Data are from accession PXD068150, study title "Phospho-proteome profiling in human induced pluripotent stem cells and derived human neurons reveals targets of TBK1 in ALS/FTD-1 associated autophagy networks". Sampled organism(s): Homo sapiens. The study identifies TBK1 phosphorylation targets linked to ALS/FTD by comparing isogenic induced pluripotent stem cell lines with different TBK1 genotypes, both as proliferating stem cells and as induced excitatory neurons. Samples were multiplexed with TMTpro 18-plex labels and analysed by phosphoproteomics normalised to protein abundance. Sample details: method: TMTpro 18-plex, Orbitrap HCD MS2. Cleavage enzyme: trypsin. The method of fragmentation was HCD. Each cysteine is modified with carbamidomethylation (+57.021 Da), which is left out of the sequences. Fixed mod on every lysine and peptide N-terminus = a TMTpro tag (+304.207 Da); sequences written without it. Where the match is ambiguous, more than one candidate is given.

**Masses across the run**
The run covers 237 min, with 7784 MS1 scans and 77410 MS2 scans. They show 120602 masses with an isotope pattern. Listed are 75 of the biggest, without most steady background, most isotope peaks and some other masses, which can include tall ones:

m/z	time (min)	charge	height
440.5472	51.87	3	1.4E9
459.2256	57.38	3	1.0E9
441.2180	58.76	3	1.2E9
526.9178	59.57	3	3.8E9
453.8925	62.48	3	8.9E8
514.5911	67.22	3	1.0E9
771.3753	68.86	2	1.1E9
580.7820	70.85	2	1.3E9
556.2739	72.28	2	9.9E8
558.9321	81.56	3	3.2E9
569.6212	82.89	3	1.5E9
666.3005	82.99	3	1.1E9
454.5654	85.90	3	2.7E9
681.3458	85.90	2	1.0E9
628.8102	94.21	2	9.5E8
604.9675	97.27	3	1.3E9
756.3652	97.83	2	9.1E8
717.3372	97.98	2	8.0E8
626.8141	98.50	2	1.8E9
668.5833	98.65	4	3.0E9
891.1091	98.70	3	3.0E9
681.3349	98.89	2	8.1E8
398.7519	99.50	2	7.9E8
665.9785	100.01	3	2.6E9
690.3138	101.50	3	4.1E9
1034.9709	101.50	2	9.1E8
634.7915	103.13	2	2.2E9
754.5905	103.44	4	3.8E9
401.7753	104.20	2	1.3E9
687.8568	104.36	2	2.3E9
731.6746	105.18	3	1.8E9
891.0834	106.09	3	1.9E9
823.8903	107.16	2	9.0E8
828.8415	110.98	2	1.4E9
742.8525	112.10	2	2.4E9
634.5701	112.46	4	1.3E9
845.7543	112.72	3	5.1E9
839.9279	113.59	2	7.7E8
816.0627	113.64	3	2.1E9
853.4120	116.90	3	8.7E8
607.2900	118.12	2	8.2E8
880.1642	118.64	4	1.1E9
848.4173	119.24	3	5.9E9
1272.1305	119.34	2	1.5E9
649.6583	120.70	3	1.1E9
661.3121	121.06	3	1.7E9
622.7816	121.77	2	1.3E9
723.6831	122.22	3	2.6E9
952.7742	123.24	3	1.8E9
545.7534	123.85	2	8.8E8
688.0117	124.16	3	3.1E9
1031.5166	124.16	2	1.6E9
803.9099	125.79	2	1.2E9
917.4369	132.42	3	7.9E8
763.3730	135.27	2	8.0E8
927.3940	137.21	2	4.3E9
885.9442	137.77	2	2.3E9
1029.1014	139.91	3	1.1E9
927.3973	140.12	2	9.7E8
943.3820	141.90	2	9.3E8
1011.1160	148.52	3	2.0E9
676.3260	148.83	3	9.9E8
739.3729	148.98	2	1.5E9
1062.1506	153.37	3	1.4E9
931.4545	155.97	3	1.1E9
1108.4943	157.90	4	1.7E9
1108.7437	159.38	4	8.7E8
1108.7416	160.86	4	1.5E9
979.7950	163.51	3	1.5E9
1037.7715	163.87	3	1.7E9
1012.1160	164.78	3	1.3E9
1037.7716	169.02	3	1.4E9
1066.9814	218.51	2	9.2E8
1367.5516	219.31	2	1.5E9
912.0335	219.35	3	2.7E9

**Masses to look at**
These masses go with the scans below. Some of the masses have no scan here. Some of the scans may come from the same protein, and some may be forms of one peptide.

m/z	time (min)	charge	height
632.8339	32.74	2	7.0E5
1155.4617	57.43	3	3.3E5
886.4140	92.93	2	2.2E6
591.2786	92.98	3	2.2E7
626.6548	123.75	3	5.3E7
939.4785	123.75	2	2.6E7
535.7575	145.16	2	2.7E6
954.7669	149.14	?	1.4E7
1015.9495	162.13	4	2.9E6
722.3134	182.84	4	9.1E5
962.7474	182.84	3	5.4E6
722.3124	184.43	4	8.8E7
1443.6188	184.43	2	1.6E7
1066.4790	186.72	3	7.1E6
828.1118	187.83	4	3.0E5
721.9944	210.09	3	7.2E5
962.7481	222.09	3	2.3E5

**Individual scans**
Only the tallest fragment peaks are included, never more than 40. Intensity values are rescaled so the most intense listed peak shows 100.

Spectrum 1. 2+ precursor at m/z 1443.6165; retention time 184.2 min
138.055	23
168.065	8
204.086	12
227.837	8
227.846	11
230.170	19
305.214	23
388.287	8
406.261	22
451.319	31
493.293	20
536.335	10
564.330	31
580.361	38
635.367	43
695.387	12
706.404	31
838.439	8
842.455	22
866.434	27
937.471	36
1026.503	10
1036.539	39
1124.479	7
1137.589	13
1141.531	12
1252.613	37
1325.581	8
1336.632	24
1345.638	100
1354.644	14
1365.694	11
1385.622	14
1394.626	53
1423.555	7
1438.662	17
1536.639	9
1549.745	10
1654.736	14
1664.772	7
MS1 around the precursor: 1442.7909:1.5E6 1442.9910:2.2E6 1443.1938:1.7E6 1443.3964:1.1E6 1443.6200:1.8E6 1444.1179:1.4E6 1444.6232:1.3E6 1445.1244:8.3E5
Proposed peptide: TSAAACAVTDLS(ph)DDS(ph)DFDEK [very strong, 99%]
Labelled peaks: 1394.63 is p-H3PO4++ | 635.37 is b4 | 1036.54 is b8 | 580.36 is y2 | 1252.61 is b10 | 937.47 is b7 | 706.40 is b5 | 564.33 is b3 | 451.32 is y1 | 866.43 is b6 | 305.21 is tag ion | 842.46 is y4 | 406.26 is b1 | 493.29 is b2 | 1137.59 is b9 | 1141.53 is y7-H3PO4 | 695.39 is y3 | 1365.69 is b11 | 536.34 is a3 | 1026.50 is y6-H3PO4 | 1549.75 is b13-H3PO4 | 1536.64 is y10-H3PO4 | 838.44 is a6 | 1124.48 is y6 | 1423.56 is y9-H3PO4 | 1664.77 is b14-H3PO4

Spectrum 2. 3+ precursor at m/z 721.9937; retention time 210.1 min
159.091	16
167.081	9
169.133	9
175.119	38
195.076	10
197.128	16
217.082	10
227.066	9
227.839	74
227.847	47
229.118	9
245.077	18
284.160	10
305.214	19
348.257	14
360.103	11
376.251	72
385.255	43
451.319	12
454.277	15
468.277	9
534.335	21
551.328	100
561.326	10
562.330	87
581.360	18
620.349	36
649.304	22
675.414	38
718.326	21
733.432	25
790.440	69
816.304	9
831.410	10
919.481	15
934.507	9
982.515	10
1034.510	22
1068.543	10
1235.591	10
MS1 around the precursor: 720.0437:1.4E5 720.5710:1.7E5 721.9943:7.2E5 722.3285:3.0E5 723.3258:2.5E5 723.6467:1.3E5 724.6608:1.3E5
Proposed peptide: AWLDEDSNLS(ph)PS(ph)PLR [very strong, 99%]
Labelled peaks: 551.33 is y5-H3PO4 | 562.33 is b2 | 376.25 is b1 | 790.44 is b4 | 385.26 is y3 | 675.41 is b3 | 175.12 is y1 | 1034.51 is b6 | 649.30 is y5 | 718.33 is y6-H3PO4 | 534.34 is a2 | 305.21 is tag ion | 245.08 is internal-DE | 159.09 is W immonium | 919.48 is b5 | 454.28 is y4-H3PO4 | 348.26 is a1 | 360.10 is internal-DED | 217.08 is internal-DE-CO | 831.41 is y7-H3PO4 | 1235.59 is b8 | 229.12 is internal-LD | 227.07 is internal-DE-H2O | 816.30 is y6

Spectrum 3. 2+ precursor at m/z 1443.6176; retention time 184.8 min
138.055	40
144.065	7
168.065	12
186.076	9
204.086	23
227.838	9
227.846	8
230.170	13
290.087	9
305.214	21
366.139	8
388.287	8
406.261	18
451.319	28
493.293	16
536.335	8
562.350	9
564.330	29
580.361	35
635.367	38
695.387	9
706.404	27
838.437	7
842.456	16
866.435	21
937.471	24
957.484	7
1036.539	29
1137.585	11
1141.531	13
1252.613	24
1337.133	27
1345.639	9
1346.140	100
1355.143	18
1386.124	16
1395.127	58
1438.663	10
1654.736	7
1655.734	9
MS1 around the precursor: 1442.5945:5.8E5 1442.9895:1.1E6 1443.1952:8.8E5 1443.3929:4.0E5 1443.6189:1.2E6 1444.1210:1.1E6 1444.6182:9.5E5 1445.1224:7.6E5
The same precursor as scan 1. The peaks in common include that scan's b7, b8, b9, b10, y1, y2, y3 and y4.
Proposed peptide: TSAAACAVTDLS(ph)DDS(ph)DFDEK [very strong, 99%]
Labelled peaks: 635.37 is b4 | 580.36 is y2 | 1036.54 is b8 | 564.33 is b3 | 451.32 is y1 | 706.40 is b5 | 937.47 is b7 | 1252.61 is b10 | 866.44 is b6 | 305.21 is tag ion | 406.26 is b1 | 493.29 is b2 | 842.46 is y4 | 1141.53 is y7-H3PO4 | 1137.59 is b9 | 695.39 is y3 | 562.35 is y2-H2O | 536.34 is a3 | 838.44 is a6 | 957.48 is y5

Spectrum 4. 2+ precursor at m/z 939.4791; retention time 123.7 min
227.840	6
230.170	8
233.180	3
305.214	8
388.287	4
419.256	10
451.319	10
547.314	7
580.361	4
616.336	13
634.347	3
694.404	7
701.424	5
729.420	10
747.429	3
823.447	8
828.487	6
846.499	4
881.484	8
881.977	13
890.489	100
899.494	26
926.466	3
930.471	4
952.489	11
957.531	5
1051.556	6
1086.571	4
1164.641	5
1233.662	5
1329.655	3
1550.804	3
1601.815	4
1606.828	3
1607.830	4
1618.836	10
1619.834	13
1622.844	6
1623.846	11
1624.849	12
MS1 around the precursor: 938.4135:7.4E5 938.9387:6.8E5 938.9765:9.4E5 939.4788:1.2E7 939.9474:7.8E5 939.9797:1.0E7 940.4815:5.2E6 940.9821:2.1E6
Proposed peptide: NQS(ph)LVEENEK [very strong, 99%]
Labelled peaks: 890.49 is p-H3PO4++ | 616.34 is b3-H3PO4 | 952.49 is y5 | 451.32 is y1 | 729.42 is b4-H3PO4 | 419.26 is b1 | 823.45 is y4 | 305.21 is tag ion | 547.31 is b2 | 694.40 is y3 | 828.49 is b5-H3PO4 | 1051.56 is y6 | 1164.64 is y7 | 1233.66 is y8-H3PO4 | 957.53 is b6-H3PO4 | 1086.57 is b7-H3PO4 | 580.36 is y2 | 930.47 is p-H2O++ | 926.47 is b5 | 1329.66 is b9-H3PO4

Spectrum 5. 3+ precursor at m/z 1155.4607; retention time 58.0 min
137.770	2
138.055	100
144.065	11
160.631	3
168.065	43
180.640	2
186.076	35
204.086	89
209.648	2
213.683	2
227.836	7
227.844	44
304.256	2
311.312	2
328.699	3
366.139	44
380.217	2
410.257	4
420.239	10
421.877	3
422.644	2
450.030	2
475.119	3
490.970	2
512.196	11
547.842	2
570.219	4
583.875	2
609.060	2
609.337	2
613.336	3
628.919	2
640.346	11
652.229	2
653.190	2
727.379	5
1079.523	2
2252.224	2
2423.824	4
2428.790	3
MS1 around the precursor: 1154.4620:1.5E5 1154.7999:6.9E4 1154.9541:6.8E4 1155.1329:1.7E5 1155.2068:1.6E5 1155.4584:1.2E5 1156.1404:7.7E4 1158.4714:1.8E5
Proposed peptide: none found

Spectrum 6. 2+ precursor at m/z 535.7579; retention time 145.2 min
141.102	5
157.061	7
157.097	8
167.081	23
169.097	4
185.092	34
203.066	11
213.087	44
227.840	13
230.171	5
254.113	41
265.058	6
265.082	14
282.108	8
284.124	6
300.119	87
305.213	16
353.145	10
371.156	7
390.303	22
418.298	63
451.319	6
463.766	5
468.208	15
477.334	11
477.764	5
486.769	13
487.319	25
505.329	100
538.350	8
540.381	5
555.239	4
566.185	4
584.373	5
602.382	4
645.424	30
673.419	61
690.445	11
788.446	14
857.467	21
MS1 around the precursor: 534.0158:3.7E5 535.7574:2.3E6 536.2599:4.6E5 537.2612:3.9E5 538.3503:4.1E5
Proposed peptide: LESPGPS(ph) [very weak, 20%]; alternatively LSEPGPS(ph) [very weak, 10%]; alternatively none of these [moderate, 70%]
Labelled peaks, taking the likeliest candidate: 418.30 is b1 | 185.09 is y2-H3PO4 | 390.30 is a1 | 305.21 is tag ion | 788.45 is b5 | 486.77 is p-H3PO4++ | 371.16 is internal-ESPG | 265.06 is y2-H2O | 555.24 is y6-H3PO4

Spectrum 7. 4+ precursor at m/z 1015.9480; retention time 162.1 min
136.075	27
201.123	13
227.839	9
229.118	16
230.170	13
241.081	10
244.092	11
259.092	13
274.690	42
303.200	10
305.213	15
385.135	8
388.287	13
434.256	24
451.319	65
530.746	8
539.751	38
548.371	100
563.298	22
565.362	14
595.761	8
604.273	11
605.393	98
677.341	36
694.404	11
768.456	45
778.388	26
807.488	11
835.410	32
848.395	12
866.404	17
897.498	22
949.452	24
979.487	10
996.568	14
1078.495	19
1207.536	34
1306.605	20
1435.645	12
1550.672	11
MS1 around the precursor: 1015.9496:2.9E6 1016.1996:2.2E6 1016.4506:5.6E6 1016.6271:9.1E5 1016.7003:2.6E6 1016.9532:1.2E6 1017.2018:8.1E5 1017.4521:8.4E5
Proposed peptide: EENTGNEEVEDGTEETLS(ph)QHS(ph)DGIVEYGPK [very weak, 30%]; alternatively EENTGNEEVEDGTEET(ph)LSQHS(ph)DGIVEYGPK [very weak, 15%]; alternatively EENTGNEEVEDGT(ph)EETLSQHS(ph)DGIVEYGPK [very weak, 15%]; alternatively EENTGNEEVEDGTEET(ph)LS(ph)QHSDGIVEYGPK [very weak, 15%]; alternatively none of these [very weak, 25%]
Labelled peaks, taking the likeliest candidate: 548.37 is y2 | 605.39 is y3 | 451.32 is y1 | 768.46 is y4 | 274.69 is y2++ | 677.34 is b3 | 1207.54 is b8 | 835.41 is b5 | 136.08 is Y immonium | 778.39 is b4 | 434.26 is b1 | 949.45 is b6 | 563.30 is b2 | 897.50 is y5 | 1306.61 is b9 | 1078.50 is b7 | 229.12 is internal-EV | 305.21 is tag ion | 996.57 is y6 | 259.09 is internal-EE | 201.12 is internal-EV-CO | 1435.65 is b10 | 244.09 is internal-EN | 1550.67 is b11 | 241.08 is internal-EE-H2O | 303.20 is y3++

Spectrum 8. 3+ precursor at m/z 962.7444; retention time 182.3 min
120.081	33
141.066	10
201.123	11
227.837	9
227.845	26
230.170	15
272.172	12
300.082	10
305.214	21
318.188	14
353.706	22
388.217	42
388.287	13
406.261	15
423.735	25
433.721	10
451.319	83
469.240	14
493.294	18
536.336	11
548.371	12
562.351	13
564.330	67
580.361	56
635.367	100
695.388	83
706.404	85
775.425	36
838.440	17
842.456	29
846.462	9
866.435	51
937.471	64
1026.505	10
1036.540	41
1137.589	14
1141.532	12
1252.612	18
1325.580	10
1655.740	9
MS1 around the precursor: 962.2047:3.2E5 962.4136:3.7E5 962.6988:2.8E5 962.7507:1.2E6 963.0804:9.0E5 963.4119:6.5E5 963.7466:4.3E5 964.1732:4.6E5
The same neutral mass as scan 1, at another charge, but 2 min earlier. Recurring here: scan 1's b7, b8, b9, b10, y1, y2, y3 and y4.
Proposed peptide: TSAAACAVTDLS(ph)DDS(ph)DFDEK [very strong, 99%]
Labelled peaks: 635.37 is b4 | 706.40 is b5 | 451.32 is y1 | 695.39 is y3 | 564.33 is b3 | 937.47 is b7 | 580.36 is y2 | 866.44 is b6 | 1036.54 is b8 | 120.08 is F immonium | 842.46 is y4 | 305.21 is tag ion | 493.29 is b2 | 1252.61 is b10 | 838.44 is a6 | 406.26 is b1 | 1137.59 is b9 | 562.35 is y2-H2O | 1141.53 is y7-H3PO4 | 536.34 is a3 | 201.12 is internal-VT | 1026.51 is y6-H3PO4

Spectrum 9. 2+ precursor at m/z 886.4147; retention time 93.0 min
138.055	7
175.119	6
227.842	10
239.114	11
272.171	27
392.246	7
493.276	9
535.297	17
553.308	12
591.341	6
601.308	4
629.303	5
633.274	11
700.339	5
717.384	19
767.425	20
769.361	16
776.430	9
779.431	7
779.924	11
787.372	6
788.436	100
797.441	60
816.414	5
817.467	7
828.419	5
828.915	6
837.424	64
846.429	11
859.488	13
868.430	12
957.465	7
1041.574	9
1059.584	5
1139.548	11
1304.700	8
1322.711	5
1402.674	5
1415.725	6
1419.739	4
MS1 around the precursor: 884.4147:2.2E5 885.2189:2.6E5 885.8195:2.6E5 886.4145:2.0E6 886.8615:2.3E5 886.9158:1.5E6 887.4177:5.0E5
Proposed peptide: SAGAGS(ph)PARPPS(ph)PR [strong, 90%]
Labelled peaks: 837.42 is p-H3PO4++ | 272.17 is y2 | 717.38 is b6-H3PO4 | 535.30 is y5-H3PO4 | 859.49 is y8-H3PO4 | 1139.55 is b9 | 633.27 is y5 | 1041.57 is b9-H3PO4 | 392.25 is b1 | 957.47 is y8 | 175.12 is y1 | 591.34 is b4 | 1402.67 is b12-H3PO4

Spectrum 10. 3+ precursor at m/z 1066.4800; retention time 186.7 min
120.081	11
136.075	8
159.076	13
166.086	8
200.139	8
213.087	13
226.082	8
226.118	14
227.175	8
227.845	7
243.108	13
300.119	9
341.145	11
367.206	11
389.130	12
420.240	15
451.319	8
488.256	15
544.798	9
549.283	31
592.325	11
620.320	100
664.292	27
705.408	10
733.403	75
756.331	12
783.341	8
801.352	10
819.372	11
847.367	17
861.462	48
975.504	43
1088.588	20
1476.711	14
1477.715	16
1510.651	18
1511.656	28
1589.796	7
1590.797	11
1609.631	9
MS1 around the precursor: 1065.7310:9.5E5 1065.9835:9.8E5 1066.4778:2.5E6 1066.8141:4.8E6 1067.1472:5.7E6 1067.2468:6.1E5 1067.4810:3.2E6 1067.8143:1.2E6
Proposed peptide: DEALQNISADDLPDSAS(ph)QAAHPQDSAF [weak, 50%]; alternatively DEALQNISADDLPDS(ph)ASQAAHPQDSAF [very weak, 35%]
Labelled peaks, taking the likeliest candidate: 620.32 is b3 | 733.40 is b4 | 861.46 is b5 | 975.50 is b6 | 549.28 is b2 | 1511.66 is y15-H3PO4 isotope | 664.29 is y6 | 1088.59 is b7 | 1510.65 is y15-H3PO4 | 1477.72 is b11 isotope | 420.24 is b1 | 226.12 is internal-PQ | 1476.71 is b11 | 243.11 is internal-QN | 213.09 is internal-PD | 159.08 is internal-SA | 389.13 is internal-SADD | 120.08 is F immonium | 592.33 is a3 | 1590.80 is b12 isotope | 341.15 is internal-PQD | 705.41 is a4 | 801.35 is y7 | 300.12 is internal-PDS | 166.09 is y1 | 783.34 is y7-H2O | 1589.80 is b12

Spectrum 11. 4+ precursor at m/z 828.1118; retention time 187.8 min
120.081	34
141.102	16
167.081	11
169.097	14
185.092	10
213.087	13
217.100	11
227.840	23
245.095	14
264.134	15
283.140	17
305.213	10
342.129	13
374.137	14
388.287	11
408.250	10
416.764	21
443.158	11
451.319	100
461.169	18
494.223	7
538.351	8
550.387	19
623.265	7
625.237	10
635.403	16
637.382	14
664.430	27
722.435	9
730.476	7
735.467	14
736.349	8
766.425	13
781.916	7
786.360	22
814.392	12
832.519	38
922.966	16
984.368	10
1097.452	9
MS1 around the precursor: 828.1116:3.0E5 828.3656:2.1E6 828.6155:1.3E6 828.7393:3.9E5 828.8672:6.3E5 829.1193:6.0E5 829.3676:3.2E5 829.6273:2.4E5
Proposed peptide: SSAS(ph)HAS(ph)DPTTDDIFEEGFESPSK [very weak, 10%]; alternatively SS(ph)AS(ph)HASDPTTDDIFEEGFESPSK [very weak, 10%]; alternatively SS(ph)ASHAS(ph)DPTTDDIFEEGFESPSK [very weak, 5%]; alternatively S(ph)SASHAS(ph)DPTTDDIFEEGFESPSK [very weak, 5%]; alternatively none of these [moderate, 70%]
Labelled peaks, taking the likeliest candidate: 451.32 is y1 | 120.08 is F immonium | 635.40 is y3 | 305.21 is tag ion | 722.44 is y4 | 538.35 is y2

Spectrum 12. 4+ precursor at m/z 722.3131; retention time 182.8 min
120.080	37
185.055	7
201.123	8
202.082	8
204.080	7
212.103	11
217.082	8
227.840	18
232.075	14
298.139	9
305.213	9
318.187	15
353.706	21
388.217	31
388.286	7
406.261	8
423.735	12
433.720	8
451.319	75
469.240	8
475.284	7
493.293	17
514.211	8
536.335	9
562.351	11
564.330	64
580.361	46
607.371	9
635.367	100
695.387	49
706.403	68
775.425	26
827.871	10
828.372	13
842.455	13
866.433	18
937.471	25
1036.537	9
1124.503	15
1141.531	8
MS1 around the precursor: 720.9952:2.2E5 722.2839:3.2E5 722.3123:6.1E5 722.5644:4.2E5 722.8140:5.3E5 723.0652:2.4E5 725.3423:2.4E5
Same neutral mass as scan 3, in a different charge state, but 2 min earlier. Shared peaks include scan 3's b5, b6, b7, b8, y1, y2, y3 and y4.
Proposed peptide: TSAAACAVTDLS(ph)DDS(ph)DFDEK [moderate, 65%]; alternatively TSAAACAVT(ph)DLSDDS(ph)DFDEK [very weak, 25%]; alternatively TSAAACAVT(ph)DLS(ph)DDSDFDEK [very weak, 10%]
Labelled peaks, taking the likeliest candidate: 635.37 is b4 | 451.32 is y1 | 706.40 is b5 | 564.33 is b3 | 695.39 is y3 | 580.36 is y2 | 120.08 is F immonium | 937.47 is b7 | 866.43 is b6 | 493.29 is b2 | 232.08 is internal-AC | 842.46 is y4 | 562.35 is y2-H2O | 305.21 is tag ion | 536.34 is a3 | 1036.54 is b8 | 607.37 is a4 | 406.26 is b1 | 217.08 is internal-TD | 201.12 is internal-VT | 1141.53 is y7-H3PO4 | 204.08 is internal-AC-CO | 475.28 is b2-H2O

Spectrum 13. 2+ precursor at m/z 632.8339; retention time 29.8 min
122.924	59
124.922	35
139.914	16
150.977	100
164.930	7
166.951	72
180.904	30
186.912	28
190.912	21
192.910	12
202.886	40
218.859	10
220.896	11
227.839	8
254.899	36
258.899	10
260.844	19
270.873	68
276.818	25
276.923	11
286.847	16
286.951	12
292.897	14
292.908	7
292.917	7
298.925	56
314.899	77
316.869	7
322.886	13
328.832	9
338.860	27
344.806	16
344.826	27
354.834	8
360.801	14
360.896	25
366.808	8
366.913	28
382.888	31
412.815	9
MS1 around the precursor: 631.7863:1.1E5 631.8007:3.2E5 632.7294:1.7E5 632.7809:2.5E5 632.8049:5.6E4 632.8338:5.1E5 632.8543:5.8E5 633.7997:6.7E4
Proposed peptide: unidentified

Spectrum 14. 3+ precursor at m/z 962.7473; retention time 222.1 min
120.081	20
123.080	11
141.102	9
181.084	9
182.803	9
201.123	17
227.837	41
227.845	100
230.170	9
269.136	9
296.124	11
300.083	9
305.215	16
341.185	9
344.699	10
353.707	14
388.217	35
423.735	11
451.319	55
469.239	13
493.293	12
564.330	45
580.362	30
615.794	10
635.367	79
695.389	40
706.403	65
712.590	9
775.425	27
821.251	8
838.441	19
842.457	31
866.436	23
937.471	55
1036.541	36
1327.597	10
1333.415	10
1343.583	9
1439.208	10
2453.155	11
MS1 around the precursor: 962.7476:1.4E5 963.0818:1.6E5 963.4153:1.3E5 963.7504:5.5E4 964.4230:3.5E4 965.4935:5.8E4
Proposed peptide: TSAAACAVT(ph)DLSDDS(ph)DFDEK [very weak, 35%]; alternatively TSAAACAVT(ph)DLS(ph)DDSDFDEK [very weak, 35%]; alternatively TSAAACAVTDLS(ph)DDS(ph)DFDEK [very weak, 30%]
Labelled peaks, taking the likeliest candidate: 635.37 is b4 | 706.40 is b5 | 937.47 is b7 | 451.32 is y1 | 564.33 is b3 | 695.39 is y3 | 1036.54 is b8 | 842.46 is y4 | 580.36 is y2 | 866.44 is b6 | 120.08 is F immonium | 838.44 is a6 | 201.12 is internal-LS | 305.22 is tag ion | 493.29 is b2 | 1343.58 is y9-H3PO4

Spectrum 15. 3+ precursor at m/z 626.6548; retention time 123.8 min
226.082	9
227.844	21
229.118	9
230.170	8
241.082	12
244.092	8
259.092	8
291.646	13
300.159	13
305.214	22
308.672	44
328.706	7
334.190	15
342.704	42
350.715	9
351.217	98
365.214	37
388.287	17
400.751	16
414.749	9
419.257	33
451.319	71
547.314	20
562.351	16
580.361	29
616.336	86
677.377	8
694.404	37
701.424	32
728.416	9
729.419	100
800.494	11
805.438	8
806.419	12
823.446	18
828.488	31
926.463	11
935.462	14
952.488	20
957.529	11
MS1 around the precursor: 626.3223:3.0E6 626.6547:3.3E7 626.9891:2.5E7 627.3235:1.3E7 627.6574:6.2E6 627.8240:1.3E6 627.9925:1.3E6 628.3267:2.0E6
The same neutral mass as scan 4, at another charge and at about the same time. The peaks in common include that scan's b1, b2, b5, y1, y2, y3, y4 and y5.
Proposed peptide: NQS(ph)LVEENEK [very strong, 99%]
Labelled peaks: 729.42 is b4-H3PO4 | 616.34 is b3-H3PO4 | 451.32 is y1 | 694.40 is y3 | 419.26 is b1 | 828.49 is b5-H3PO4 | 580.36 is y2 | 305.21 is tag ion | 952.49 is y5 | 547.31 is b2 | 823.45 is y4 | 562.35 is y2-H2O | 935.46 is y5-NH3 | 241.08 is internal-EE-H2O | 806.42 is y4-NH3 | 926.46 is b5 | 957.53 is b6-H3PO4 | 226.08 is internal-EN-H2O | 229.12 is internal-VE | 259.09 is internal-EE | 677.38 is y3-NH3 | 805.44 is y4-H2O | 244.09 is internal-EN

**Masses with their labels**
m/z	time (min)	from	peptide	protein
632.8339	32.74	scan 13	unassigned	-
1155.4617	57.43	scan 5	unassigned	-
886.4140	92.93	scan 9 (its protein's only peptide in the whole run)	SAGAGS(ph)PARPPS(ph)PR	LSM11 (rests on one peptide)
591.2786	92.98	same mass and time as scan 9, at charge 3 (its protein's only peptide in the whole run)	SAGAGS(ph)PARPPS(ph)PR	LSM11 (rests on one peptide)
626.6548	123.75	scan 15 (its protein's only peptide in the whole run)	NQS(ph)LVEENEK	KIF4A (or a close relative) (rests on one peptide)
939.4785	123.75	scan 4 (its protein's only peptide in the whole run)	NQS(ph)LVEENEK	KIF4A (or a close relative) (rests on one peptide)
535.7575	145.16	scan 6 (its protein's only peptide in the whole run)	LESPGPS(ph) (only a guess)	CCDC40, if the peptide is right (rests on one peptide)
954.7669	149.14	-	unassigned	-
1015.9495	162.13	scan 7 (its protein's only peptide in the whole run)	EENTGNEEVEDGTEETLS(ph)QHS(ph)DGIVEYGPK (only a guess)	CEP95, if the peptide is right (rests on one peptide)
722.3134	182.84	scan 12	TSAAACAVTDLS(ph)DDS(ph)DFDEK (site uncertain)	UTP3
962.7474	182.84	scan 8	TSAAACAVTDLS(ph)DDS(ph)DFDEK	UTP3
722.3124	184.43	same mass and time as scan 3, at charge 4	TSAAACAVTDLS(ph)DDS(ph)DFDEK	UTP3
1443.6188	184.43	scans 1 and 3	TSAAACAVTDLS(ph)DDS(ph)DFDEK	UTP3
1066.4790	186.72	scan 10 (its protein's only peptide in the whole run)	DEALQNISADDLPDSAS(ph)QAAHPQDSAF (site uncertain)	GAPVD1 (rests on one peptide)
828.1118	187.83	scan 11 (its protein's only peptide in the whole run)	SSAS(ph)HAS(ph)DPTTDDIFEEGFESPSK (only a guess)	DAB1, if the peptide is right (rests on one peptide)
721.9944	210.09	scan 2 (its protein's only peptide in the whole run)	AWLDEDSNLS(ph)PS(ph)PLR	INO80B (rests on one peptide)
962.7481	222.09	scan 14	TSAAACAVT(ph)DLSDDS(ph)DFDEK (site uncertain)	UTP3